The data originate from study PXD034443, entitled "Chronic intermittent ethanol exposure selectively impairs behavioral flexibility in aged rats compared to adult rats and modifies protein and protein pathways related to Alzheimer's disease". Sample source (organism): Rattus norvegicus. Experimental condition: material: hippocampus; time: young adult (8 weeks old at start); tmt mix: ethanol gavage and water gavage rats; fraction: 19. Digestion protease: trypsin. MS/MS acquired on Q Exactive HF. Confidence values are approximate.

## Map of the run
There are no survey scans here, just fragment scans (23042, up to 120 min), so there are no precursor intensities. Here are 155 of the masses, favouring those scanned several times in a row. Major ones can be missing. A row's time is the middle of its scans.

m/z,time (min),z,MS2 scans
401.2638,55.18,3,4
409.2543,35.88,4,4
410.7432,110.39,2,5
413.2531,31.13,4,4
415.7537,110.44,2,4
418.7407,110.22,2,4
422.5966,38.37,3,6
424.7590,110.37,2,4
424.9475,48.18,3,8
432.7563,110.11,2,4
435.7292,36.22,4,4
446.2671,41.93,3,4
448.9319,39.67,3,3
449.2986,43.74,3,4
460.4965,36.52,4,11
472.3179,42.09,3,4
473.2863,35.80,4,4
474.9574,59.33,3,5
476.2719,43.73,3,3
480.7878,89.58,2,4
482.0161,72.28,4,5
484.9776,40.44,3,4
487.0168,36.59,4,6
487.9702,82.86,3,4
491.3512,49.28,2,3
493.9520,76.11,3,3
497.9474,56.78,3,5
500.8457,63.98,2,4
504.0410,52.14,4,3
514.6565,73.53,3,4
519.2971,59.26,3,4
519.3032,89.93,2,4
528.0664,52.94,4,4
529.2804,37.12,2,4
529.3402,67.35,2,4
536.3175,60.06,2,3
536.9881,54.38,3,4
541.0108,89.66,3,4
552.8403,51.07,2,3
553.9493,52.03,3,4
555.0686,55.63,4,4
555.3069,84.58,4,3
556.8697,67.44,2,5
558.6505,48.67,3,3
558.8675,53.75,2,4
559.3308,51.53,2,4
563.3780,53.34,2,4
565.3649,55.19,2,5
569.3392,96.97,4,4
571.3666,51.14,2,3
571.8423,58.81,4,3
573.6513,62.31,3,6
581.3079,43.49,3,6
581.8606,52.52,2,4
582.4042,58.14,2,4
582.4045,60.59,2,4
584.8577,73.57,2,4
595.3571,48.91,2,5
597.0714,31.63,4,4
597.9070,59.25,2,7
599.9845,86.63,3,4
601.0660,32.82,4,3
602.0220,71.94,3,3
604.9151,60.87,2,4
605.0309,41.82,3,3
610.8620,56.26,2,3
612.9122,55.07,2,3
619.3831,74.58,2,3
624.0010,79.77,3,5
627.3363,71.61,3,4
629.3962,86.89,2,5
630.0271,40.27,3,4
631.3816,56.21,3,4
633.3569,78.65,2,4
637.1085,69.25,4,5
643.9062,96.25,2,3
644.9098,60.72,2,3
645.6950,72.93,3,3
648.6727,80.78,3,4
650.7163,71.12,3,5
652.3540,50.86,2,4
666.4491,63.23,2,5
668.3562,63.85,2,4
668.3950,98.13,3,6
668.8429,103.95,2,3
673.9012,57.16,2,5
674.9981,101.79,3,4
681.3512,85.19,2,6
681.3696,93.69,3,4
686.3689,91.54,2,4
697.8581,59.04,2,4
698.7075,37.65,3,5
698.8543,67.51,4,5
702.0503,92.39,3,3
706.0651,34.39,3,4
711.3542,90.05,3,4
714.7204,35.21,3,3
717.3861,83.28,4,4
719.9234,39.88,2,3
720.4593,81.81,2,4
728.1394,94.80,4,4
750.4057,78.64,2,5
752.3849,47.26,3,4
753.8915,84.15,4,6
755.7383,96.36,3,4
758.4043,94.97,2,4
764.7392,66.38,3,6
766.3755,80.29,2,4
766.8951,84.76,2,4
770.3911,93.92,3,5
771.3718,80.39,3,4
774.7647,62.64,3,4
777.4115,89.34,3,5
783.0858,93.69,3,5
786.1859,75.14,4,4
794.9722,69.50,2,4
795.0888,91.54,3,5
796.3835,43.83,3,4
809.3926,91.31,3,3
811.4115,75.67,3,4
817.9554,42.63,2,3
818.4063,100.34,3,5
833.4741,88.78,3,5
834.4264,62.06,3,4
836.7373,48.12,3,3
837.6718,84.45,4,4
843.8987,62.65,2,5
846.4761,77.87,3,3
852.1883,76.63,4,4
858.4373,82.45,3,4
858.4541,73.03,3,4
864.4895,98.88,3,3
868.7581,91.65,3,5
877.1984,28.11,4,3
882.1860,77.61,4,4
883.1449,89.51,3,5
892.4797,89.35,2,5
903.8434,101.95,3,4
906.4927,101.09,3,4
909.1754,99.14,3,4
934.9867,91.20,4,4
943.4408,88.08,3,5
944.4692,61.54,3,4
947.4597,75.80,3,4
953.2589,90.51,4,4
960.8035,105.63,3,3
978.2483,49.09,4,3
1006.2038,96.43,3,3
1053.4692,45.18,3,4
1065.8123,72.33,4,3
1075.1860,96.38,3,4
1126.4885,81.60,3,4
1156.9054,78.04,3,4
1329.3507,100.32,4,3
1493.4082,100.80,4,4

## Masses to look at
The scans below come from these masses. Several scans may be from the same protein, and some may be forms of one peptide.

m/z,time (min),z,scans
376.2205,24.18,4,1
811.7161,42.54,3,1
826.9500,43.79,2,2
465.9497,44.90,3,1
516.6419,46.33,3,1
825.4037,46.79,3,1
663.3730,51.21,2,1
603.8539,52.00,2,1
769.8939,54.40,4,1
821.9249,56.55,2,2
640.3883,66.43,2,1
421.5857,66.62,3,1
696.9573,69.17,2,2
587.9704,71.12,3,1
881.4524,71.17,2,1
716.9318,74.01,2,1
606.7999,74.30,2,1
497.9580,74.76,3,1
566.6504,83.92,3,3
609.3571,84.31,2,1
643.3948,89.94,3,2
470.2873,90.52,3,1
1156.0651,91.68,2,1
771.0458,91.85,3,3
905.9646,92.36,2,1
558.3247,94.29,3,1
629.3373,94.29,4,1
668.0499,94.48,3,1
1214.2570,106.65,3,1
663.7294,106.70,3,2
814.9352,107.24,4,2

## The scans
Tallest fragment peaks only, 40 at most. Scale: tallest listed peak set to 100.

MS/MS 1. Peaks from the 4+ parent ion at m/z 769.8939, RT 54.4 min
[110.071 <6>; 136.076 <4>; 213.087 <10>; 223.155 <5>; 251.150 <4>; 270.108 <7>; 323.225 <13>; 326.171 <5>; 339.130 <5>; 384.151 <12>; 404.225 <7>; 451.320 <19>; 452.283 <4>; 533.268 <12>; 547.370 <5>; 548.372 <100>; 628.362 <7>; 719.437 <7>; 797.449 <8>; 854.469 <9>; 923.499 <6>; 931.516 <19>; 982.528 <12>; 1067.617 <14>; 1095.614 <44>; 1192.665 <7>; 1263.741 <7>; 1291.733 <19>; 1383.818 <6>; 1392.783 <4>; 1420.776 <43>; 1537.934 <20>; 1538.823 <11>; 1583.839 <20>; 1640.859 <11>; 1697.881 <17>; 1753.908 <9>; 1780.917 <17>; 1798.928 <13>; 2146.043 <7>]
Matched peaks:
451.320  y1 +K[TMTpro]
548.372  y2 +P
719.437  y4 +GN
931.516  y6 +PD
854.469  b5
982.528  b6 +Q
1095.614  b7 +L
1192.665  b8 +P
1291.733  b9 +V
1420.776  b10 +E
1583.839  b11 +Y
1640.859  b12 +G
1697.881  b13 +G
1798.928  b14 +T
2146.043  b17 +MTD
1780.917  b14-H2O
1067.617  a7
1263.741  a9
1392.783  a10
213.087  PD internal
270.108  PDG internal
326.171  PVE internal
384.151  PDGN internal
110.071  immonium H
136.076  immonium Y
Top hit: [TMTpro]-HISPDQLPVEYGGTMTDPDGNPK[TMTpro]
How sure: 99%
Also possible: nothing close
Source protein: SEC14-like protein 2 (Sec14l2, Q99MS0)

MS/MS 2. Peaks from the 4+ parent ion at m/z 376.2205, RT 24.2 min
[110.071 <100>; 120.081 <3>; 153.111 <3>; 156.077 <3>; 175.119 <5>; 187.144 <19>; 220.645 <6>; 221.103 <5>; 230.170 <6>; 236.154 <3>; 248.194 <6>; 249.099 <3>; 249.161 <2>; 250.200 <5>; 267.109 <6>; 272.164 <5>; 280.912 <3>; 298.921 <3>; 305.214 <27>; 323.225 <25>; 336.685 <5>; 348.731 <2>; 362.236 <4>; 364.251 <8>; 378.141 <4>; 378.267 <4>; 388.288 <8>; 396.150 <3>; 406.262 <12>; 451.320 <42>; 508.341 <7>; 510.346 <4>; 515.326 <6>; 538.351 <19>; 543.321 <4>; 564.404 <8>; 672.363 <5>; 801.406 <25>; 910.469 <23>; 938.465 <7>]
Matched peaks:
451.320  y1 +K[TMTpro]
564.404  y2 +L
406.262  b1 +[TMTpro]-T
543.321  b2 +H
272.164  b2++
672.363  b3 +E
336.685  b3++
801.406  b4 +E
938.465  b5 +H
378.267  a1
515.326  a2
910.469  a5
249.099  HE-H2O internal
267.109  HE internal
378.141  HEE-H2O internal
396.150  HEE internal
110.071  immonium H
305.214  intact tag
Top hit: [TMTpro]-THEEHLK[TMTpro]
How sure: 99%
Also possible: nothing close
Source protein: Plectin (Plec, P30427)

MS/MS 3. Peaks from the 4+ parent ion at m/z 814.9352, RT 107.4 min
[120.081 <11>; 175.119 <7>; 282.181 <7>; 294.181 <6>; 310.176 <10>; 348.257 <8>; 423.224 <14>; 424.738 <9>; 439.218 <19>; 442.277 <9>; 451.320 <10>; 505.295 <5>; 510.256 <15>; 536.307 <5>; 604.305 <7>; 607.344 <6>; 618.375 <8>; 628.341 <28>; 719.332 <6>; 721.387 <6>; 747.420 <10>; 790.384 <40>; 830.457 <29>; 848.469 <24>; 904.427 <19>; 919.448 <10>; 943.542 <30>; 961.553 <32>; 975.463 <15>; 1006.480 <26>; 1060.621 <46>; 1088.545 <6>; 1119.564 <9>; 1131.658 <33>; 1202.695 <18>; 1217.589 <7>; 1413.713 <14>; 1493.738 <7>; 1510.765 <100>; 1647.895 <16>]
Matched peaks:
175.119  y1 +R
790.384  y6
904.427  y7 +N
975.463  y8 +A
1088.545  y9 +L
1217.589  y10 +E
1413.713  y12 +PV
1510.765  y13 +P
505.295  b2 +[TMTpro]-EA
618.375  b3 +I
747.420  b4 +E
848.469  b5 +T
961.553  b6 +I
1060.621  b7 +V
1131.658  b8 +A
1202.695  b9 +A
1647.895  b13
1493.738  y13-NH3
830.457  b5-H2O
943.542  b6-H2O
294.181  VPP internal
423.224  PPVE internal
536.307  PPVEL internal
607.344  PPVELA internal
120.081  immonium F
Top hit: [TMTpro]-EAIETIVAAMSNLVPPVELANPENQFR
How sure: 99%
Also possible: nothing close
Source protein: Guanine nucleotide-binding protein G(s) subunit alpha isoforms XLas (Gnas, Q63803)

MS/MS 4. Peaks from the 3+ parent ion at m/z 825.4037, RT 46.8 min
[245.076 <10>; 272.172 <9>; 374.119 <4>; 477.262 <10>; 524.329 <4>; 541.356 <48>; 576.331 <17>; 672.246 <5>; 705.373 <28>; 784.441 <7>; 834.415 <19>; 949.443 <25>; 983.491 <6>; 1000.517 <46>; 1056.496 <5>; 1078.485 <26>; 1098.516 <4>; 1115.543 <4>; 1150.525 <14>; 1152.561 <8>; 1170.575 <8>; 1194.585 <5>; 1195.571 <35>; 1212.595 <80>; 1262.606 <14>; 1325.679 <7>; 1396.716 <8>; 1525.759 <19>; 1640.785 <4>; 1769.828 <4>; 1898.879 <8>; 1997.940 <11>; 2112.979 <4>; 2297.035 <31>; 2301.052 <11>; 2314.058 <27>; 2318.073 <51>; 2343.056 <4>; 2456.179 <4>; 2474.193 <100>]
Matched peaks:
272.172  y2 +PR
541.356  y4 +IR
784.441  y6 +QD
1000.517  y8 +SE
1115.543  y9 +D
1212.595  y10 +P
1325.679  y11 +I
1396.716  y12 +A
1525.759  y13 +E
1640.785  y14 +D
1769.828  y15 +E
1898.879  y16 +E
1997.940  y17 +V
2112.979  y18 +D
477.262  b2 +[TMTpro]-GD
576.331  b3 +V
705.373  b4 +E
834.415  b5 +E
949.443  b6 +D
1078.485  b7 +E
1262.606  b9 +AI
524.329  y4-NH3
983.491  y8-NH3
1098.516  y9-NH3
1194.585  y10-H2O
1195.571  y10-NH3
2474.193  prec
245.076  ED internal
374.119  EED internal
672.246  PDSEQD internal
Top hit: [TMTpro]-GDVEEDEAIPDSEQDIRPR
How sure: 99%
Also possible: nothing close
Source protein: Transportin-1 (Tnpo1, F1LQP9)

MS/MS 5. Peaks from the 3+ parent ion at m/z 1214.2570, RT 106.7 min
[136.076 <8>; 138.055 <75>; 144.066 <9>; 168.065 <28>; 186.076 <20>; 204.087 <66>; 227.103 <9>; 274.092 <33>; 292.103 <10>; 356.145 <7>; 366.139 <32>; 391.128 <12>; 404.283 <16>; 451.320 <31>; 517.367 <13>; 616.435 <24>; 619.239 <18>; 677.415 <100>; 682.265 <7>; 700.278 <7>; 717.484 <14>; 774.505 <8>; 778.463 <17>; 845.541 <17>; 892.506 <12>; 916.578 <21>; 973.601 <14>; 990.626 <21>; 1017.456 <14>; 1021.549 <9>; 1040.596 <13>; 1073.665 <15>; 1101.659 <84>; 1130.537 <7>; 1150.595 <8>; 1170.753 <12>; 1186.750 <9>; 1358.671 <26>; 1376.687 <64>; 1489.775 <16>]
Matched peaks:
451.320  y1 +K[TMTpro]
677.415  y3 +PE
778.463  y4 +T
892.506  y5 +N
1021.549  y6 +E
1150.595  y7 +E
1376.687  y9 +PE
1489.775  y10 +L
391.128  b3 +NEM[Oxidation]
619.239  b5 +LD
1017.456  b9
1130.537  b10 +I
1358.671  y9-H2O
356.145  PEE internal
700.278  PEEENT internal
136.076  immonium Y
Top hit: NEM[Oxidation]LDIVDAIYQMVGNTVELPEEENTPEK[TMTpro]
How sure: 90%
Also possible: nothing close
Source protein: Neuronal calcium sensor 1 (Ncs1, P62168)

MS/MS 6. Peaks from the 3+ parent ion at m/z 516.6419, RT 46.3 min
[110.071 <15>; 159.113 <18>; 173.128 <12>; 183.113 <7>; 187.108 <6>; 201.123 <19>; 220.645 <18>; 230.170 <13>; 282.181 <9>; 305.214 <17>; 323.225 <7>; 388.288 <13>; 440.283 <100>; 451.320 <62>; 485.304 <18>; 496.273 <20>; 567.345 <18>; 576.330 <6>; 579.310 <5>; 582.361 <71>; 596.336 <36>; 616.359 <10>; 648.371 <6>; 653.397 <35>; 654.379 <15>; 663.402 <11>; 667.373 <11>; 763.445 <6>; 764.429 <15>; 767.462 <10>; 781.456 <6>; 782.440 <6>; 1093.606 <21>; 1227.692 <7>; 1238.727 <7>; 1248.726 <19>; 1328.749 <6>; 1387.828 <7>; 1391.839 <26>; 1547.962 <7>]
Matched peaks:
451.320  y1 +K[TMTpro]
582.361  y2 +M
653.397  y3 +A
781.456  y4 +Q
767.462  b4
763.445  y4-H2O
764.429  y4-NH3
305.214  intact tag
Top hit: [TMTpro]-LSVYQAMK[TMTpro]
How sure: 99%
Also possible: nothing close
Source protein: Plectin (Plec, P30427)

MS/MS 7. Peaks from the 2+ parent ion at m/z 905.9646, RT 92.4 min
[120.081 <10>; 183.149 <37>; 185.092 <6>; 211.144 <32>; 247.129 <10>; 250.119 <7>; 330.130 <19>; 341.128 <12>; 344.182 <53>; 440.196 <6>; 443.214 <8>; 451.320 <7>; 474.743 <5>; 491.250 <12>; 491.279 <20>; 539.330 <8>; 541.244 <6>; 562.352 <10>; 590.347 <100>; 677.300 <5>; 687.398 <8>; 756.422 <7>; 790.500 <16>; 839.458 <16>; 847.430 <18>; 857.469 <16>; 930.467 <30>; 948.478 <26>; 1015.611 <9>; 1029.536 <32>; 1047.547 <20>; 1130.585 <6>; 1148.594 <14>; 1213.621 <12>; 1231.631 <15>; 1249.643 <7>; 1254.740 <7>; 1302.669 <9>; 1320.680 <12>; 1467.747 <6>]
Matched peaks:
247.129  y2 +LD
344.182  y3 +P
491.250  y4 +F
491.279  b2 +[TMTpro]-GE
590.347  b3 +V
687.398  b4 +P
847.430  b5 +C[Carbamidomethyl]
948.478  b6 +T
1047.547  b7 +V
1148.594  b8 +T
1249.643  b9 +T
1320.680  b10 +A
1467.747  b11 +F
930.467  b6-H2O
1029.536  b7-H2O
1130.585  b8-H2O
1231.631  b9-H2O
1302.669  b10-H2O
562.352  a3
183.149  PL-CO internal
211.144  PL internal
120.081  immonium F
Top hit: [TMTpro]-GEVPC[Carbamidomethyl]TVTTAFPLD
How sure: 99%
Also possible: nothing close
Source protein: ATP synthase peripheral stalk subunit OSCP, mitochondrial (Atp5po, Q06647)

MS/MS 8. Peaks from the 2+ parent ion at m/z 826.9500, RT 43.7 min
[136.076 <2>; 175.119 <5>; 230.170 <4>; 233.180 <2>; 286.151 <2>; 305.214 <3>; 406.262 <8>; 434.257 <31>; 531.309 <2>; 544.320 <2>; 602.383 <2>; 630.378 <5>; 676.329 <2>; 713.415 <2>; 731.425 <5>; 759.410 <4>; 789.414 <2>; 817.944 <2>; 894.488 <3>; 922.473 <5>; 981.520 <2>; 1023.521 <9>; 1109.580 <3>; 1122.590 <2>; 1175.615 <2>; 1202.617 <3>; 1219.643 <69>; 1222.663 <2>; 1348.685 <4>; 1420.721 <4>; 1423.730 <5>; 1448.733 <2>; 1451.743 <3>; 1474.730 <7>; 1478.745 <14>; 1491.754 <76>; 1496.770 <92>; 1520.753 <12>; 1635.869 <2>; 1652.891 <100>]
Matched peaks:
175.119  y1 +R
544.320  y4 +LQQ
759.410  y6 +SQ
922.473  y7 +Y
1023.521  y8 +T
1122.590  y9 +V
1219.643  y10 +P
434.257  b1 +[TMTpro]-E
531.309  b2 +P
630.378  b3 +V
731.425  b4 +T
894.488  b5 +Y
981.520  b6 +S
1109.580  b7 +Q
1222.663  b8 +L
286.151  y2-NH3
1202.617  y10-NH3
713.415  b4-H2O
406.262  a1
602.383  a3
817.944  prec-H2O++
1652.891  prec
676.329  PVTYSQ internal
136.076  immonium Y
305.214  intact tag
Top hit: [TMTpro]-EPVTYSQLQQR
How sure: 99%
Also possible: nothing close
Source protein: Plectin (Plec, P30427)

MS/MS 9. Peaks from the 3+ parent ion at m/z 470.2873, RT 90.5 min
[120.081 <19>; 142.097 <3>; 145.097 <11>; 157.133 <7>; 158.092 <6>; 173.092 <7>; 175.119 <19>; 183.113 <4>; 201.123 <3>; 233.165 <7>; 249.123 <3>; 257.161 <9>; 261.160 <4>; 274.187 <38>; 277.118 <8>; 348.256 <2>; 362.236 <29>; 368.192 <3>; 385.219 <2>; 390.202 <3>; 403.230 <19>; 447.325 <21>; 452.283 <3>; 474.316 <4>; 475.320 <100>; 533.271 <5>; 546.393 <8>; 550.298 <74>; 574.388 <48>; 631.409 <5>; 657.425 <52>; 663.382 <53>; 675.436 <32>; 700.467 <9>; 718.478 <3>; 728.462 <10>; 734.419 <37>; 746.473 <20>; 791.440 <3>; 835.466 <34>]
Matched peaks:
175.119  y1 +R
274.187  y2 +V
403.230  y3 +E
550.298  y4 +F
663.382  y5 +L
734.419  y6 +A
835.466  y7 +T
362.236  b1 +[TMTpro]-G
475.320  b2 +L
574.388  b3 +V
675.436  b4 +T
746.473  b5 +A
158.092  y1-NH3
257.161  y2-NH3
385.219  y3-H2O
533.271  y4-NH3
657.425  b4-H2O
728.462  b5-H2O
447.325  a2
546.393  a3
718.478  a5
145.097  TA-CO internal
173.092  TA internal
183.113  VT-H2O internal
201.123  VT internal
233.165  LF-CO internal
249.123  FE-CO internal
261.160  LF internal
277.118  FE internal
390.202  LFE internal
120.081  immonium F
Top hit: [TMTpro]-GLVTALFEVR
How sure: 99%
Also possible: nothing close
Source protein: KIAA1549 homolog (Kiaa1549, D3Z9D0)

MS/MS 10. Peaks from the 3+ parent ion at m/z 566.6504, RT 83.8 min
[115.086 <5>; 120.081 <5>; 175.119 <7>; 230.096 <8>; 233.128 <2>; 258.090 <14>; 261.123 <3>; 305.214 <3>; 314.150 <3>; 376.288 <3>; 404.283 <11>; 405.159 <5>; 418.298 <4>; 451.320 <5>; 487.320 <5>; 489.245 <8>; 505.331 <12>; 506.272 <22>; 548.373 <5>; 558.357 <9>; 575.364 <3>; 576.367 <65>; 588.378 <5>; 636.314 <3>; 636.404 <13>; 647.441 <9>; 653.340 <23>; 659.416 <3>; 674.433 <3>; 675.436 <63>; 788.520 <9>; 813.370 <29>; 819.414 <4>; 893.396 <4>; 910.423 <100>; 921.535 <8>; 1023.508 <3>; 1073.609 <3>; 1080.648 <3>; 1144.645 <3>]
Matched peaks:
175.119  y1 +R
506.272  y4 +PYA
653.340  y5 +F
813.370  y6 +C[Carbamidomethyl]
910.423  y7 +P
1023.508  y8 +I
404.283  b1 +[TMTpro]-V
505.331  b2 +T
576.367  b3 +A
675.436  b4 +V
788.520  b5 +I
489.245  y4-NH3
636.314  y5-NH3
893.396  y7-NH3
487.320  b2-H2O
558.357  b3-H2O
376.288  a1
548.373  a3
647.441  a4
230.096  PC[Carbamidomethyl]-CO internal
233.128  PY-CO internal
258.090  PC[Carbamidomethyl] internal
261.123  PY internal
405.159  PC[Carbamidomethyl]F internal
120.081  immonium F
305.214  intact tag
Top hit: [TMTpro]-VTAVIPC[Carbamidomethyl]FPYAR
How sure: 99%
Also possible: nothing close
Source protein: Ribose-phosphate pyrophosphokinase 1 (Prps1, P60892) (or a close relative)

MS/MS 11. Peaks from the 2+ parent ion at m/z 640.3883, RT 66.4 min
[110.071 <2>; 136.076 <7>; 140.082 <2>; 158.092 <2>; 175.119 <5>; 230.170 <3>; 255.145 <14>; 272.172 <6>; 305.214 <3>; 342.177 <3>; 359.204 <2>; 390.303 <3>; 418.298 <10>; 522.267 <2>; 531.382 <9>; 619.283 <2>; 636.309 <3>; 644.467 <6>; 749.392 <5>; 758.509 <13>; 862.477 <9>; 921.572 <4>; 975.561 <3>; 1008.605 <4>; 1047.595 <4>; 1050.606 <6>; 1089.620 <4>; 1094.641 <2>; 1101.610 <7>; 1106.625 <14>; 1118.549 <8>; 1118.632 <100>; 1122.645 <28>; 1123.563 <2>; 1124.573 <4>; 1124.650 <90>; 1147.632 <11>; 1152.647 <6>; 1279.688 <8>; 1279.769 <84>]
Matched peaks:
175.119  y1 +R
272.172  y2 +P
359.204  y3 +S
522.267  y4 +Y
636.309  y5 +N
749.392  y6 +L
862.477  y7 +I
418.298  b1 +[TMTpro]-L
531.382  b2 +I
644.467  b3 +L
758.509  b4 +N
921.572  b5 +Y
1008.605  b6 +S
158.092  y1-NH3
255.145  y2-NH3
342.177  y3-NH3
619.283  y5-NH3
390.303  a1
1279.769  prec
136.076  immonium Y
305.214  intact tag
Top hit: [TMTpro]-LILNYSPR
How sure: 99%
Also possible: nothing close
Source protein: Tenascin-R (Tnr, Q05546)

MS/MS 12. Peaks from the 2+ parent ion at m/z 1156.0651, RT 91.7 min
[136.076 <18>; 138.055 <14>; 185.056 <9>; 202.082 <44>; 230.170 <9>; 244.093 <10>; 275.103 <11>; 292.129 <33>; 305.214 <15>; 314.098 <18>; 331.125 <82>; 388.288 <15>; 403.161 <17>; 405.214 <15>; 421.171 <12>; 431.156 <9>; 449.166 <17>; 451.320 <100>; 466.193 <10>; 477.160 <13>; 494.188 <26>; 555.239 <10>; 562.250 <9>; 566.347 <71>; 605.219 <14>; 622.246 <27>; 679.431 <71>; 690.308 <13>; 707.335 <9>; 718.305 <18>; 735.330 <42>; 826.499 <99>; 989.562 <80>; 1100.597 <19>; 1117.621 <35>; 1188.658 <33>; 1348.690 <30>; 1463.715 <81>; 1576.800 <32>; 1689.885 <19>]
Matched peaks:
451.320  y1 +K[TMTpro]
566.347  y2 +D
679.431  y3 +L
826.499  y4 +F
989.562  y5 +Y
1117.621  y6 +Q
1188.658  y7 +A
1348.690  y8 +C[Carbamidomethyl]
1463.715  y9 +D
1576.800  y10 +I
1689.885  y11 +L
202.082  b2 +SN
331.125  b3 +E
494.188  b4 +Y
622.246  b5 +Q
735.330  b6 +L
1100.597  y6-NH3
185.056  b2-NH3
314.098  b3-NH3
477.160  b4-NH3
605.219  b5-NH3
718.305  b6-NH3
466.193  a4
707.335  a6
244.093  NE internal
292.129  YQ internal
403.161  EYQ-H2O internal
405.214  YQL internal
421.171  EYQ internal
136.076  immonium Y
305.214  intact tag
Top hit: SNEYQLIDC[Carbamidomethyl]AQYFLDK[TMTpro]
How sure: 99%
Also possible: nothing close
Source protein: Guanine nucleotide-binding protein G(s) subunit alpha isoforms XLas (Gnas, Q63803)

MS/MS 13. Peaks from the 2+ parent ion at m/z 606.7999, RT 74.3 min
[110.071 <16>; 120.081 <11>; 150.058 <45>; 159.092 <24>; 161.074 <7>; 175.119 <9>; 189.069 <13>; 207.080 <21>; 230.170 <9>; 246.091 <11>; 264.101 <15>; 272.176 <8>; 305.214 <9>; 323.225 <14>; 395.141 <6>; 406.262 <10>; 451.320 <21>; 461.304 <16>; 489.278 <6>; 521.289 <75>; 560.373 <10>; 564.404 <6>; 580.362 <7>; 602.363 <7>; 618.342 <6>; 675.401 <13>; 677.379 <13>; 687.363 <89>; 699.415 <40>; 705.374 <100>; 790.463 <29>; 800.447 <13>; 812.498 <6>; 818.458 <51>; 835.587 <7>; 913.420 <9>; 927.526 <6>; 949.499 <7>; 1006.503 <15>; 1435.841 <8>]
Matched peaks:
150.058  y1 +M
207.080  y2 +G
264.101  y3 +G
395.141  y4 +M
406.262  b1 +[TMTpro]-T
521.289  b2 +D
618.342  b3 +P
705.374  b4 +S
818.458  b5 +I
949.499  b6 +M
189.069  y2-H2O
246.091  y3-H2O
687.363  b4-H2O
800.447  b5-H2O
677.379  a4
790.463  a5
305.214  intact tag
Top hit: [TMTpro]-TDPSIMGGM
How sure: 99%
Also possible: nothing close
Source protein: ATP synthase peripheral stalk subunit OSCP, mitochondrial (Atp5po, Q06647)

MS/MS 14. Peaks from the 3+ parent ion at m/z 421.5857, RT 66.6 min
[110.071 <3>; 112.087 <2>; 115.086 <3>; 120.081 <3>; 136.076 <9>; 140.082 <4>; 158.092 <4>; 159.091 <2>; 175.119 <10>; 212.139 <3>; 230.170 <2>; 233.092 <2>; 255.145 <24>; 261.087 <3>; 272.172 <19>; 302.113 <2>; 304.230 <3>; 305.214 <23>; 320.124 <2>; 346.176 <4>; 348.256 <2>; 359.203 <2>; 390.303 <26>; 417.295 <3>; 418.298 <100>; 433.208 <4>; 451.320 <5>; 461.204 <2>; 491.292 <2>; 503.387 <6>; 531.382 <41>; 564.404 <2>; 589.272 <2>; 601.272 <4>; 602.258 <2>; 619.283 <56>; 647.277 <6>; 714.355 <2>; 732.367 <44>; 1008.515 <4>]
Against scan 11, the neutral mass is about 17.03 Da lighter. The peaks in common include scan 11's b1, b2, y1, y2 and y3. Shifted by that mass: scan 11's y5 to 619.283, y6 to 732.367.
Matched peaks:
175.119  y1 +R
272.172  y2 +P
359.203  y3 +S
619.283  y5 +N[Ammonia-loss]Y
732.367  y6 +L
418.298  b1 +[TMTpro]-L
531.382  b2 +I
158.092  y1-NH3
255.145  y2-NH3
601.272  y5-H2O
602.258  y5-NH3
714.355  y6-H2O
390.303  a1
503.387  a2
233.092  N[Ammonia-loss]Y-CO internal
261.087  N[Ammonia-loss]Y internal
461.204  LN[Ammonia-loss]YS internal
112.087  immonium R-NH3
136.076  immonium Y
305.214  intact tag
Top hit: [TMTpro]-LILN[Ammonia-loss]YSPR
How sure: 75%
Also possible: nothing close
Source protein: Tenascin-R (Tnr, Q05546), if the peptide is right

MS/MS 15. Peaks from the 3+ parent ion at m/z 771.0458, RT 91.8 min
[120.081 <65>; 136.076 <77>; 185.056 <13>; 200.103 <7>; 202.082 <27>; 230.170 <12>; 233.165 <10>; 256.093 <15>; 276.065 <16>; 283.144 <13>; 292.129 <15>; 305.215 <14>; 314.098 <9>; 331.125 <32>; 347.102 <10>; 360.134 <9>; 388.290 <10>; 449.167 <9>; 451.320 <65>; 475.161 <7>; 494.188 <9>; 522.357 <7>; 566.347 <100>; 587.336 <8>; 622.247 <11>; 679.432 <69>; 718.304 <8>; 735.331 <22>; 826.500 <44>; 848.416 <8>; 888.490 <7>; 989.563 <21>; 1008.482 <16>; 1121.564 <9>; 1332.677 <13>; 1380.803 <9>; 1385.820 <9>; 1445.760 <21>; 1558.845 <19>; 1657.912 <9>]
Same neutral mass as scan 12, at another charge and at about the same time. The peaks in common include that scan's b4, b5, b6, y1, y2, y3, y4 and y5.
Matched peaks:
451.320  y1 +K[TMTpro]
566.347  y2 +D
679.432  y3 +L
826.500  y4 +F
989.563  y5 +Y
202.082  b2 +SN
331.125  b3 +E
494.188  b4 +Y
622.247  b5 +Q
735.331  b6 +L
848.416  b7 +I
185.056  b2-NH3
314.098  b3-NH3
718.304  b6-NH3
200.103  AQ internal
276.065  DC[Carbamidomethyl] internal
292.129  YQ internal
347.102  DC[Carbamidomethyl]A internal
360.134  C[Carbamidomethyl]AQ internal
475.161  DC[Carbamidomethyl]AQ internal
120.081  immonium F
136.076  immonium Y
305.215  intact tag
Top hit: SNEYQLIDC[Carbamidomethyl]AQYFLDK[TMTpro]
How sure: 99%
Also possible: nothing close
Source protein: Guanine nucleotide-binding protein G(s) subunit alpha isoforms XLas (Gnas, Q63803)

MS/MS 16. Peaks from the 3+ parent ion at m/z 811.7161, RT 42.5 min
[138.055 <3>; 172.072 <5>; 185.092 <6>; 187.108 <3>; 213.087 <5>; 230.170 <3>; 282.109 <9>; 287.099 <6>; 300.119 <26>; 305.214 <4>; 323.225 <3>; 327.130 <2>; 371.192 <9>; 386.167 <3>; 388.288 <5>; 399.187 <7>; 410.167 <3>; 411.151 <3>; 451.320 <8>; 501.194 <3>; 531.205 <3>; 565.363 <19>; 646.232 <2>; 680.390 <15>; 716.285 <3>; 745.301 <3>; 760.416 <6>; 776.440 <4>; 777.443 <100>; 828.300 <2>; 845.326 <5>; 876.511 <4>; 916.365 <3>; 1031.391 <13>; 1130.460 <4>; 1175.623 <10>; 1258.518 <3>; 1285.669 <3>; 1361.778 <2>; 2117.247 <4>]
Matched peaks:
451.320  y1 +K[TMTpro]
565.363  y2 +N
680.390  y3 +D
777.443  y4 +P
876.511  y5 +V
1175.623  y8 +PSD
172.072  b2 +NG
287.099  b3 +D
386.167  b4 +V
501.194  b5 +D
716.285  b7 +SQ
845.326  b8 +E
916.365  b9 +A
1031.391  b10 +D
1130.460  b11 +V
1258.518  b12 +Q
760.416  y4-NH3
1285.669  y9-H2O
828.300  b8-NH3
185.092  PS internal
213.087  PD internal
282.109  PSD-H2O internal
300.119  PSD internal
327.130  PDN internal
399.187  PSDV internal
305.214  intact tag
Top hit: NGDVDSQEADVQPSDVPDNK[TMTpro]
How sure: 99%
Also possible: nothing close
Source protein: Rho GTPase-activating protein 21 (Arhgap21, A0A8I6GDA1)

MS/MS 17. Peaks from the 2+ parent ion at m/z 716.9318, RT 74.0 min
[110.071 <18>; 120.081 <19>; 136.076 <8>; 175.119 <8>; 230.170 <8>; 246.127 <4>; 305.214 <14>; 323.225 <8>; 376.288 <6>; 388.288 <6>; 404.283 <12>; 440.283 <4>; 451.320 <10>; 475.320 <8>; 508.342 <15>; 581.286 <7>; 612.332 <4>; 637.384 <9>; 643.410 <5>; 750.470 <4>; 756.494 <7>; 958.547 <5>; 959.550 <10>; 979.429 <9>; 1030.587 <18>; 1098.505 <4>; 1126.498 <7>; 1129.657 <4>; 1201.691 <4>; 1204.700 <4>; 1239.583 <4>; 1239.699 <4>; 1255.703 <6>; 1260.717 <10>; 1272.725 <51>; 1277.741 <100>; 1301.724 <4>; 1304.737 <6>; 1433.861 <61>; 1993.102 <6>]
Matched peaks:
175.119  y1 +R
958.547  y9
404.283  b1 +[TMTpro]-V
475.320  b2 +A
643.410  b4 +PA
756.494  b5 +L
376.288  a1
120.081  immonium F
305.214  intact tag
Top hit: [TMTpro]-VAPALFIGNAR
How sure: 90%
Also possible: nothing close
Source protein: Dual specificity phosphatase 28 (Dusp28, A0ABK0LCV3)

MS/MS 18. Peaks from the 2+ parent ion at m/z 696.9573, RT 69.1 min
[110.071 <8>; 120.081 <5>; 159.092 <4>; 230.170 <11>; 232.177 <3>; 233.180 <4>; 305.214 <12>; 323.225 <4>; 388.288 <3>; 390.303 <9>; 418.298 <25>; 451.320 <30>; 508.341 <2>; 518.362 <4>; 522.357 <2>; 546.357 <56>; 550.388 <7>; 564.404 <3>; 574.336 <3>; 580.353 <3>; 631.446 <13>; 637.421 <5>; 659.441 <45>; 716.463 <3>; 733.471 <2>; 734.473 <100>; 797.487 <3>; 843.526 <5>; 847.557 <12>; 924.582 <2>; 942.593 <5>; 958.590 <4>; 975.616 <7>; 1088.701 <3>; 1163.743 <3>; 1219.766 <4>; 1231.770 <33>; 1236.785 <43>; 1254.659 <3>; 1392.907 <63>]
Matched peaks:
451.320  y1 +K[TMTpro]
550.388  y2 +V
637.421  y3 +S
734.473  y4 +P
847.557  y5 +I
975.616  y6 +Q
418.298  b1 +[TMTpro]-L
546.357  b2 +Q
659.441  b3 +I
843.526  b5 +PS
942.593  b6 +V
716.463  y4-H2O
958.590  y6-NH3
924.582  b6-H2O
390.303  a1
518.362  a2
631.446  a3
1392.907  prec
305.214  intact tag
Top hit: [TMTpro]-LQIPSVK[TMTpro]
How sure: 99%
Also possible: nothing close
Source protein: KIAA1549 homolog (Kiaa1549, D3Z9D0)

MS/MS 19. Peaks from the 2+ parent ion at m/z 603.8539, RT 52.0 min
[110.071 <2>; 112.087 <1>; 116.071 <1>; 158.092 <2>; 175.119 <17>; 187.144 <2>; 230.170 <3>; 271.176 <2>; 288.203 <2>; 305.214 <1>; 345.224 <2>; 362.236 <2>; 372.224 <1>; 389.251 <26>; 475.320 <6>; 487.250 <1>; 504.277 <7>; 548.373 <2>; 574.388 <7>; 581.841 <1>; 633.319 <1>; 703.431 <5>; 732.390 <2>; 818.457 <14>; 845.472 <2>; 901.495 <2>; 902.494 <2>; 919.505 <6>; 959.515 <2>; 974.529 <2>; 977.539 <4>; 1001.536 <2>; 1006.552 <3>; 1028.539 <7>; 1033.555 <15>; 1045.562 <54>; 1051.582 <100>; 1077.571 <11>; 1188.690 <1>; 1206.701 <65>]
Matched peaks:
175.119  y1 +R
288.203  y2 +L
389.251  y3 +T
504.277  y4 +D
633.319  y5 +E
732.390  y6 +V
845.472  y7 +L
362.236  b1 +[TMTpro]-G
475.320  b2 +L
574.388  b3 +V
703.431  b4 +E
818.457  b5 +D
919.505  b6 +T
158.092  y1-NH3
271.176  y2-NH3
372.224  y3-NH3
487.250  y4-NH3
901.495  b6-H2O
1206.701  prec
112.087  immonium R-NH3
305.214  intact tag
Top hit: [TMTpro]-GLVEDTLR
How sure: 99%
Also possible: nothing close
Source protein: Plectin (Plec, P30427)

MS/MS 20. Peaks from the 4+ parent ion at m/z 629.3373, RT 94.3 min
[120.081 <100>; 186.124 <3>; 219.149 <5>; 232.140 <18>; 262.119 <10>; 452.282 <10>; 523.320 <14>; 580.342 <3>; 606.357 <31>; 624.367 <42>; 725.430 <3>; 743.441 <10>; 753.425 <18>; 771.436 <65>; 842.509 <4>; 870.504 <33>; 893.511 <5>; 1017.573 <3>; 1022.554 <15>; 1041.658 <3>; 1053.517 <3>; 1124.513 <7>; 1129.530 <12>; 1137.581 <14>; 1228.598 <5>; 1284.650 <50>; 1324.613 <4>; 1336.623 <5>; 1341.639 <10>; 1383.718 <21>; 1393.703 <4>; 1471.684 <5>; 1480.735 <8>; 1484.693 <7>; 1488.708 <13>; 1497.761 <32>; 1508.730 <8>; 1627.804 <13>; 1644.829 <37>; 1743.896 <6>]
Matched peaks:
232.140  y2 +GR
893.511  y5 +NK[TMTpro]D
1022.554  y6 +E
1137.581  y7 +D
1284.650  y8 +F
1383.718  y9 +V
1497.761  y10 +N
1644.829  y11 +F
1743.896  y12 +V
452.282  b1 +[TMTpro]-F
523.320  b2 +A
624.367  b3 +T
771.436  b4 +F
870.504  b5 +V
1017.573  b6 +F
1480.735  y10-NH3
1627.804  y11-NH3
606.357  b3-H2O
753.425  b4-H2O
743.441  a4
842.509  a5
262.119  FN internal
120.081  immonium F
Top hit: [TMTpro]-FATFVFNVFDENK[TMTpro]DGR
How sure: 99%
Also possible: nothing close
Source protein: Neuronal calcium sensor 1 (Ncs1, P62168)

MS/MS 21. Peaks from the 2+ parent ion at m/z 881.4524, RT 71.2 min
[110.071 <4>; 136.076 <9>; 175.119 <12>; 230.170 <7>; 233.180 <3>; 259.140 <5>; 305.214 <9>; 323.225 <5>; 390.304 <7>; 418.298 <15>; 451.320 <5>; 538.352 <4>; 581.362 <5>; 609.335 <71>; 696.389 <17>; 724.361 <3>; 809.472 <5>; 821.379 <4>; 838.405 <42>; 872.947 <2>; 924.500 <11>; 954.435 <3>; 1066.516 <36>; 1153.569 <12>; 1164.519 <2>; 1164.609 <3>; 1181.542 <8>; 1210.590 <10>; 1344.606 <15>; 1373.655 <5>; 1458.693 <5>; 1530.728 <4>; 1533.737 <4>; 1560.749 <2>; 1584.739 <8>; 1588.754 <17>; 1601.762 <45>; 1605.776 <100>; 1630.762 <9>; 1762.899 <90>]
Matched peaks:
175.119  y1 +R
609.335  y5
724.361  y6 +D
838.405  y7 +N
1066.516  y9 +LD
1181.542  y10 +D
1344.606  y11 +Y
418.298  b1 +[TMTpro]-L
581.362  b2 +Y
696.389  b3 +D
809.472  b4 +L
924.500  b5 +D
1153.569  b7 +ND
1210.590  b8 +G
1373.655  b9 +Y
259.140  y2-NH3
821.379  y7-NH3
1164.519  y10-NH3
390.304  a1
872.947  prec-NH3++
136.076  immonium Y
305.214  intact tag
Top hit: [TMTpro]-LYDLDNDGYITR
How sure: 99%
Also possible: nothing close
Source protein: Neuronal calcium sensor 1 (Ncs1, P62168)

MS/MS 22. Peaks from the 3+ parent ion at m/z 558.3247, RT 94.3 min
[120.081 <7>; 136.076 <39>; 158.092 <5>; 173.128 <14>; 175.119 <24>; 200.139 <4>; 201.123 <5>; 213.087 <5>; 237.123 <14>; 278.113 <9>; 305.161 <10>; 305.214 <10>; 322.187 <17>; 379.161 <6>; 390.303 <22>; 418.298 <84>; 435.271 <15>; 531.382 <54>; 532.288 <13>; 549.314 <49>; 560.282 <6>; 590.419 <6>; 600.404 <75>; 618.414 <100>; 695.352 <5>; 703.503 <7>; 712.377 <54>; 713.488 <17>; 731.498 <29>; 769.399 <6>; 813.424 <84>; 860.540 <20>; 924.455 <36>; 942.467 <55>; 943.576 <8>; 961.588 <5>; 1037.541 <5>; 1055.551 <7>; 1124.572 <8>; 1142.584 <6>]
Matched peaks:
175.119  y1 +R
322.187  y2 +F
435.271  y3 +L
549.314  y4 +N
712.377  y5 +Y
813.424  y6 +T
942.467  y7 +E
1055.551  y8 +L
1142.584  y9 +S
418.298  b1 +[TMTpro]-I
531.382  b2 +I
618.414  b3 +S
731.498  b4 +L
860.540  b5 +E
961.588  b6 +T
158.092  y1-NH3
305.161  y2-NH3
532.288  y4-NH3
695.352  y5-NH3
924.455  y7-H2O
1037.541  y8-H2O
1124.572  y9-H2O
600.404  b3-H2O
713.488  b4-H2O
943.576  b6-H2O
390.303  a1
590.419  a3
703.503  a4
173.128  IS-CO internal
201.123  IS internal
278.113  YN internal
379.161  TYN internal
120.081  immonium F
136.076  immonium Y
305.214  intact tag
Top hit: [TMTpro]-IISLETYNLFR
How sure: 99%
Also possible: nothing close
Source protein: Plectin (Plec, P30427)

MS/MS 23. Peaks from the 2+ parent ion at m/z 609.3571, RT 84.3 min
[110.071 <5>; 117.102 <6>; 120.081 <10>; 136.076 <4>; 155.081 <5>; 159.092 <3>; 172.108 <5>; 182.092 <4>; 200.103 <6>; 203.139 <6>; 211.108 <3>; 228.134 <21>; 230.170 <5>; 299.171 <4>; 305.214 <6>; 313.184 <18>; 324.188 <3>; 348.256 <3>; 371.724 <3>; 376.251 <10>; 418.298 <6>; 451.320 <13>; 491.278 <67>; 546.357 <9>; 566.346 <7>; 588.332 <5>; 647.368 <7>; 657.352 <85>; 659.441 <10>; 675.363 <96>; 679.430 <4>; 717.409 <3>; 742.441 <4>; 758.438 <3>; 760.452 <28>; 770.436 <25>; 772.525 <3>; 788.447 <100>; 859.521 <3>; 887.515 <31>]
Matched peaks:
203.139  y2 +AL
376.251  b1 +[TMTpro]-A
491.278  b2 +D
588.332  b3 +P
675.363  b4 +S
788.447  b5 +I
887.515  b6 +V
657.352  b4-H2O
770.436  b5-H2O
348.256  a1
647.368  a4
760.452  a5
859.521  a6
172.108  QA-CO internal
200.103  QA internal
228.134  VQ internal
299.171  VQA internal
305.214  intact tag
Top hit: [TMTpro]-ADPSIVQAL
How sure: 99%
Also possible: nothing close
Source protein: Neuronal calcium sensor 1 (Ncs1, P62168)

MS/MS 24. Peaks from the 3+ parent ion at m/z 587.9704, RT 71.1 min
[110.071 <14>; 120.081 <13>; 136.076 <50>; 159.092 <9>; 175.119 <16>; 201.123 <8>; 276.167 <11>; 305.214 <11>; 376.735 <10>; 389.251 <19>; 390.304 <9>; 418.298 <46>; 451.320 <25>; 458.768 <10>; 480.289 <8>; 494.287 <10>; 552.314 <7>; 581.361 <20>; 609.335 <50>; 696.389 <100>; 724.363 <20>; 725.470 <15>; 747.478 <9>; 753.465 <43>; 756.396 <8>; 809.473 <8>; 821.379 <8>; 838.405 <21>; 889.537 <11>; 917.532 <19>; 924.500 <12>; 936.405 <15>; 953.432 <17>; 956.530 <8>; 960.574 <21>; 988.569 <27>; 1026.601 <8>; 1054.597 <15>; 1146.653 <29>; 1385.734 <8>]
The same neutral mass as scan 21, in a different charge state and at about the same time. Shared peaks include scan 21's b2, b3, b4, b5, y1, y5, y6 and y7.
Matched peaks:
175.119  y1 +R
276.167  y2 +T
389.251  y3 +I
552.314  y4 +Y
609.335  y5 +G
724.363  y6 +D
838.405  y7 +N
953.432  y8 +D
418.298  b1 +[TMTpro]-L
581.361  b2 +Y
696.389  b3 +D
809.473  b4 +L
924.500  b5 +D
821.379  y7-NH3
936.405  y8-NH3
390.304  a1
136.076  immonium Y
305.214  intact tag
Top hit: [TMTpro]-LYDLDNDGYITR
How sure: 99%
Also possible: nothing close
Source protein: Neuronal calcium sensor 1 (Ncs1, P62168)

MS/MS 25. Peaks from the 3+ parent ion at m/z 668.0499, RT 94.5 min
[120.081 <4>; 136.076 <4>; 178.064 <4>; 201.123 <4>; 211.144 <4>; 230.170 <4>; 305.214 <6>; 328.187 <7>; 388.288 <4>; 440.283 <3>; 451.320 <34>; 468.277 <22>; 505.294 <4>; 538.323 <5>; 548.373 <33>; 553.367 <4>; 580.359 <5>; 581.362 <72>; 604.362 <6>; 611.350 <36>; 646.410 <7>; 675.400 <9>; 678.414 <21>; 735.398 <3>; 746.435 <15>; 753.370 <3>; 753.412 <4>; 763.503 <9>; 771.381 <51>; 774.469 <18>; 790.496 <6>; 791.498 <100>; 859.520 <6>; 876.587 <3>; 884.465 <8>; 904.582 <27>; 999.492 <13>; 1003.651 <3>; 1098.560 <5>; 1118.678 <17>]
Matched peaks:
451.320  y1 +K[TMTpro]
611.350  y2 +C[Carbamidomethyl]
771.381  y3 +C[Carbamidomethyl]
884.465  y4 +I
999.492  y5 +D
1098.560  y6 +V
468.277  b1 +[TMTpro]-Y
581.362  b2 +I
678.414  b3 +P
791.498  b4 +L
904.582  b5 +I
1003.651  b6 +V
1118.678  b7 +D
753.370  y3-H2O
440.283  a1
553.367  a2
763.503  a4
876.587  a5
211.144  IP internal
328.187  IVD internal
538.323  PLIVD internal
136.076  immonium Y
305.214  intact tag
Top hit: [TMTpro]-YIPLIVDIC[Carbamidomethyl]C[Carbamidomethyl]K[TMTpro]
How sure: 99%
Also possible: nothing close
Source protein: Rho GTPase-activating protein 21 (Arhgap21, A0A8I6GDA1)

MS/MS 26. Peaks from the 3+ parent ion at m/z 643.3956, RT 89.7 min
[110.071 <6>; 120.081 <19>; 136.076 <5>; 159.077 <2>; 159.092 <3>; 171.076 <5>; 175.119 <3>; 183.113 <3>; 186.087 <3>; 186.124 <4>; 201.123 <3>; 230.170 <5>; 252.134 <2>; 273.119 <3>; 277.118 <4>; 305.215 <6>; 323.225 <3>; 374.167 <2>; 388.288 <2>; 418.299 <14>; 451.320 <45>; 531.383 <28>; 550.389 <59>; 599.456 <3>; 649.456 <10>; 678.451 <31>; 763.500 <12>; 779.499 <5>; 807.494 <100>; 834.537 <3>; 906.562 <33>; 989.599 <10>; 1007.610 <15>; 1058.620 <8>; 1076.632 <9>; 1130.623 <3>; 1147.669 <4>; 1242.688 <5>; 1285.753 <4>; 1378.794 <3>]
Matched peaks:
451.320  y1 +K[TMTpro]
550.389  y2 +V
649.456  y3 +V
763.500  y4 +N
834.537  y5 +A
418.299  b1 +[TMTpro]-L
531.383  b2 +L
678.451  b3 +F
807.494  b4 +E
906.562  b5 +V
1007.610  b6 +T
1378.794  b10
989.599  b6-H2O
1076.632  b7-H2O
1147.669  b8-H2O
779.499  a4
159.077  SA internal
183.113  VT-H2O internal
186.087  AN internal
201.123  VT internal
273.119  SAN internal
277.118  FE internal
374.167  TSAN internal
120.081  immonium F
305.215  intact tag
Top hit: [TMTpro]-LLFEVTSANVVK[TMTpro]
How sure: 99%
Also possible: nothing close
Source protein: Zinc finger, SWIM-type containing 3 (Zswim3, A0ABK0LZ54)

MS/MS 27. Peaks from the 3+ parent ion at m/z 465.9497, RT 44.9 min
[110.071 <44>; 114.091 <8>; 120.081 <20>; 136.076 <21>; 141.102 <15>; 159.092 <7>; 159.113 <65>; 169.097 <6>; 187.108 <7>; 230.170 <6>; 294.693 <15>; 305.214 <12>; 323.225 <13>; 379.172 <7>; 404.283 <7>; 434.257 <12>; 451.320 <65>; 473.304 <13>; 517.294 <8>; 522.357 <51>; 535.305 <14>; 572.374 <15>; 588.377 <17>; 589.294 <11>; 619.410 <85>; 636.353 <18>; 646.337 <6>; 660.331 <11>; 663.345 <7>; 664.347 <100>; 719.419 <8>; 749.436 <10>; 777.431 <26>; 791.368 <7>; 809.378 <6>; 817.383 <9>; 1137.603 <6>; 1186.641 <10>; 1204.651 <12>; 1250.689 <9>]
Matched peaks:
451.320  y1 +K[TMTpro]
522.357  y2 +A
619.410  y3 +P
434.257  b1 +[TMTpro]-E
535.305  b2 +T
664.347  b3 +E
777.431  b4 +L
517.294  b2-H2O
646.337  b3-H2O
636.353  a3
749.436  a4
141.102  PA-CO internal
169.097  PA internal
305.214  intact tag
Top hit: [TMTpro]-ETELPAK[TMTpro]
How sure: 99%
Also possible: nothing close
Source protein: Plectin (Plec, P30427)

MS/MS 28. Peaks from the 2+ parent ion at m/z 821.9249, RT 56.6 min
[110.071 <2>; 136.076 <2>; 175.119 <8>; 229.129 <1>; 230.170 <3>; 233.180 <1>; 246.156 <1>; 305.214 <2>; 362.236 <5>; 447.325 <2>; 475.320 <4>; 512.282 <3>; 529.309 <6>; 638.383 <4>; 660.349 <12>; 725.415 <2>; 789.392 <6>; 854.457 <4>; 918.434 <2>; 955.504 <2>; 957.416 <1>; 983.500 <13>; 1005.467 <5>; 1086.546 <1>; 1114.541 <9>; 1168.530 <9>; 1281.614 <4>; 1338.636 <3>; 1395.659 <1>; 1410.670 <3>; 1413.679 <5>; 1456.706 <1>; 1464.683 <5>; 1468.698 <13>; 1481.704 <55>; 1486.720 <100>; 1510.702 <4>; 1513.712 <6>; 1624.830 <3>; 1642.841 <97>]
Matched peaks:
175.119  y1 +R
246.156  y2 +A
529.309  y5 +PSV
660.349  y6 +M
789.392  y7 +E
918.434  y8 +E
1005.467  y9 +S
1168.530  y10 +Y
1281.614  y11 +I
362.236  b1 +[TMTpro]-G
475.320  b2 +I
638.383  b3 +Y
725.415  b4 +S
854.457  b5 +E
983.500  b6 +E
1114.541  b7 +M
229.129  y2-NH3
512.282  y5-NH3
447.325  a2
955.504  a6
1086.546  a7
1642.841  prec
136.076  immonium Y
305.214  intact tag
Top hit: [TMTpro]-GIYSEEMPSVAR
How sure: 99%
Also possible: nothing close
Source protein: KIAA1549 homolog (Kiaa1549, D3Z9D0)

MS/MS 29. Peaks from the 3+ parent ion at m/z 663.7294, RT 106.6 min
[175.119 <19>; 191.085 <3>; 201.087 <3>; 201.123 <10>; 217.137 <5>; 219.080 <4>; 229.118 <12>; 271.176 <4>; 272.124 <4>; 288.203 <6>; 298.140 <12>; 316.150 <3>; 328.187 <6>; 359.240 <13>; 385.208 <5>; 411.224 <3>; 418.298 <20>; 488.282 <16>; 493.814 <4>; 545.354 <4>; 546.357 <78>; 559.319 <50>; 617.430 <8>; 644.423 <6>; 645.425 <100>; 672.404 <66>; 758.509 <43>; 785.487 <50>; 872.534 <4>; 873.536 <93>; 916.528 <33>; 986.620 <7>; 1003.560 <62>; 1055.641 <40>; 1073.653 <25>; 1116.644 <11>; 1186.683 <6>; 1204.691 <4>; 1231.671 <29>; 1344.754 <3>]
Matched peaks:
175.119  y1 +R
288.203  y2 +I
359.240  y3 +A
488.282  y4 +E
559.319  y5 +A
672.404  y6 +L
785.487  y7 +I
916.528  y8 +M
1003.560  y9 +S
1116.644  y10 +I
1231.671  y11 +D
1344.754  y12 +I
418.298  b1 +[TMTpro]-I
546.357  b2 +Q
645.425  b3 +V
758.509  b4 +I
873.536  b5 +D
986.620  b6 +I
1073.653  b7 +S
1204.691  b8 +M
271.176  y2-NH3
1055.641  b7-H2O
1186.683  b8-H2O
617.430  a3
191.085  SM-CO internal
201.087  AE internal
201.123  IS internal
219.080  SM internal
229.118  ID internal
272.124  AEA internal
298.140  DIS-H2O internal
316.150  DIS internal
328.187  VID internal
385.208  LAEA internal
Top hit: [TMTpro]-IQVIDISMILAEAIR
How sure: 99%
Also possible: nothing close
Source protein: Ribose-phosphate pyrophosphokinase 1 (Prps1, P60892) (or a close relative)

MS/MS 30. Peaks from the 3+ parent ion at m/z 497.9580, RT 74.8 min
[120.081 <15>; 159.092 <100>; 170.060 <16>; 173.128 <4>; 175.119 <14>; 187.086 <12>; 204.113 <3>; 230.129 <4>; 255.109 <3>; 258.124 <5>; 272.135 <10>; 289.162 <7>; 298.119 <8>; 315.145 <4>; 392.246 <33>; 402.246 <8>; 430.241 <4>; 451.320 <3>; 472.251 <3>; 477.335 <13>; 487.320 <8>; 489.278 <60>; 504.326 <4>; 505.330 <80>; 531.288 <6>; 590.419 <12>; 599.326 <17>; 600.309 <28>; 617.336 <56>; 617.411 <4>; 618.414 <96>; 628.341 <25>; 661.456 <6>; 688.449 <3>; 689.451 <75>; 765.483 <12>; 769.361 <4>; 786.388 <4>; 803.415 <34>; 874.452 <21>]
Matched peaks:
175.119  y1 +R
289.162  y2 +N
402.246  y3 +L
489.278  y4 +S
617.336  y5 +Q
803.415  y6 +W
874.452  y7 +A
392.246  b1 +[TMTpro]-S
505.330  b2 +L
618.414  b3 +L
689.451  b4 +A
272.135  y2-NH3
472.251  y4-NH3
599.326  y5-H2O
600.309  y5-NH3
786.388  y6-NH3
487.320  b2-H2O
477.335  a2
590.419  a3
661.456  a4
230.129  AW-CO internal
258.124  AW internal
315.145  WQ internal
159.092  immonium W
Top hit: [TMTpro]-SLLAWQSLNR
How sure: 99%
Also possible: nothing close
Source protein: Plectin (Plec, P30427)

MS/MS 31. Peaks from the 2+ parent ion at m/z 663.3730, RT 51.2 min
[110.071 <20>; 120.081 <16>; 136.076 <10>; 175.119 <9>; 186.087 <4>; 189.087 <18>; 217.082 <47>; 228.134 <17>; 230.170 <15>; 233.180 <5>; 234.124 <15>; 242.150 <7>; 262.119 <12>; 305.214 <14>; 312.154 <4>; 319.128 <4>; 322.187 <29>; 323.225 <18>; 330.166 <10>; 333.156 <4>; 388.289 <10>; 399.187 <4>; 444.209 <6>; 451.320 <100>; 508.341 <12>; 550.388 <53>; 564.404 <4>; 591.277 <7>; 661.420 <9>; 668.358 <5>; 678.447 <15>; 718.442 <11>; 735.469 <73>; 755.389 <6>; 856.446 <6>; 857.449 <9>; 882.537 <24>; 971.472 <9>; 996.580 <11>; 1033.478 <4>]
Matched peaks:
451.320  y1 +K[TMTpro]
550.388  y2 +V
678.447  y3 +Q
735.469  y4 +G
882.537  y5 +F
996.580  y6 +N
217.082  b2 +SE
330.166  b3 +I
444.209  b4 +N
591.277  b5 +F
661.420  y3-NH3
718.442  y4-NH3
312.154  b3-H2O
189.087  a2
186.087  GQ internal
228.134  IN internal
234.124  NF-CO internal
262.119  NF internal
333.156  FGQ internal
120.081  immonium F
305.214  intact tag
Top hit: SEINFGQVK[TMTpro]
How sure: 99%
Also possible: nothing close
Source protein: Mitogen-activated protein kinase kinase kinase kinase 3 (Map4k3, Q924I2)

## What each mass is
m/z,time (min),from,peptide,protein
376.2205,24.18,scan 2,[TMTpro]-THEEHLK[TMTpro],Plec
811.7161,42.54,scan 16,NGDVDSQEADVQPSDVPDNK[TMTpro],Arhgap21
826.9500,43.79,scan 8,[TMTpro]-EPVTYSQLQQR,Plec
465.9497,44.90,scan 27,[TMTpro]-ETELPAK[TMTpro],Plec
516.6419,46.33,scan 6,[TMTpro]-LSVYQAMK[TMTpro],Plec
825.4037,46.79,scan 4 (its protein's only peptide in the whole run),[TMTpro]-GDVEEDEAIPDSEQDIRPR,Tnpo1 (rests on one peptide)
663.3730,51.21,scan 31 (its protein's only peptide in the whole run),SEINFGQVK[TMTpro],Map4k3 (rests on one peptide)
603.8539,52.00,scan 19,[TMTpro]-GLVEDTLR,Plec
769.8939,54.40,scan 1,[TMTpro]-HISPDQLPVEYGGTMTDPDGNPK[TMTpro],Sec14l2
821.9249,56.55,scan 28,[TMTpro]-GIYSEEMPSVAR,KIAA1549 homolog (D3Z9D0)
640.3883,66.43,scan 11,[TMTpro]-LILNYSPR,Tnr
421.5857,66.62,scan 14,[TMTpro]-LILN[Ammonia-loss]YSPR (uncertain),"Tnr, if the peptide is right"
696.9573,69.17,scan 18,[TMTpro]-LQIPSVK[TMTpro],KIAA1549 homolog (D3Z9D0)
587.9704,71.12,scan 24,[TMTpro]-LYDLDNDGYITR,Ncs1
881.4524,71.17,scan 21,[TMTpro]-LYDLDNDGYITR,Ncs1
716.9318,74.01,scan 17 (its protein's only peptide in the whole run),[TMTpro]-VAPALFIGNAR,Dusp28 (rests on one peptide)
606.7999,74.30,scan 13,[TMTpro]-TDPSIMGGM,Atp5po
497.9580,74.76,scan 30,[TMTpro]-SLLAWQSLNR,Plec
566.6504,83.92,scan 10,[TMTpro]-VTAVIPC[Carbamidomethyl]FPYAR,Prps1 (or a close relative)
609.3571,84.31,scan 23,[TMTpro]-ADPSIVQAL,Ncs1
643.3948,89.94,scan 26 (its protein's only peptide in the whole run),[TMTpro]-LLFEVTSANVVK[TMTpro],Zswim3 (rests on one peptide)
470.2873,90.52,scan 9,[TMTpro]-GLVTALFEVR,KIAA1549 homolog (D3Z9D0)
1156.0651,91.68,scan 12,SNEYQLIDC[Carbamidomethyl]AQYFLDK[TMTpro],Gnas
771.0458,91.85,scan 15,SNEYQLIDC[Carbamidomethyl]AQYFLDK[TMTpro],Gnas
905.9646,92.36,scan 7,[TMTpro]-GEVPC[Carbamidomethyl]TVTTAFPLD,Atp5po
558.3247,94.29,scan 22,[TMTpro]-IISLETYNLFR,Plec
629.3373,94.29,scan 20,[TMTpro]-FATFVFNVFDENK[TMTpro]DGR,Ncs1
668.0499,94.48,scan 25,[TMTpro]-YIPLIVDIC[Carbamidomethyl]C[Carbamidomethyl]K[TMTpro],Arhgap21
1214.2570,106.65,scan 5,NEM[Oxidation]LDIVDAIYQMVGNTVELPEEENTPEK[TMTpro],Ncs1
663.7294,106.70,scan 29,[TMTpro]-IQVIDISMILAEAIR,Prps1 (or a close relative)
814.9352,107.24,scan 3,[TMTpro]-EAIETIVAAMSNLVPPVELANPENQFR,Gnas

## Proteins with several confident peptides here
- Scans 2, 6, 8, 19, 22, 27 and 30: 7 peptides of Plectin (Plec, P30427). These scans cover residues 469-475, 1032-1041, 1247-1253, 2051-2058, 3328-3338, 3797-3807 and 4087-4094 of its 4687 residues.
- Scans 3, 12 and 15: 2 peptides of Guanine nucleotide-binding protein G(s) subunit alpha isoforms XLas (Gnas, Q63803). These scans cover residues 851-877 and 916-931 of its 1144 residues.
- Scans 5, 20, 21, 23 and 24: 4 peptides of Neuronal calcium sensor 1 (Ncs1, P62168). These scans cover residues 64-79, 107-147 and 175-183 of its 190 residues.
- Scans 7 and 13: 2 peptides of ATP synthase peripheral stalk subunit OSCP, mitochondrial (Atp5po, Q06647). These scans cover residues 137-150 and 177-185 of its 213 residues.
- Scans 9, 18 and 28: 3 peptides of KIAA1549 homolog (Kiaa1549, D3Z9D0). These scans cover residues 1058-1067, 1331-1337 and 1785-1796 of its 1937 residues.
- Scans 10 and 29: 2 peptides of Ribose-phosphate pyrophosphokinase 1 (Prps1, P60892). These scans cover residues 85-96 and 287-301 of its 318 residues. Each could also come from a close relative.
- Scans 16 and 25: 2 peptides of Rho GTPase-activating protein 21 (Arhgap21, A0A8I6GDA1). These scans cover residues 716-735 and 1192-1202 of its 1981 residues.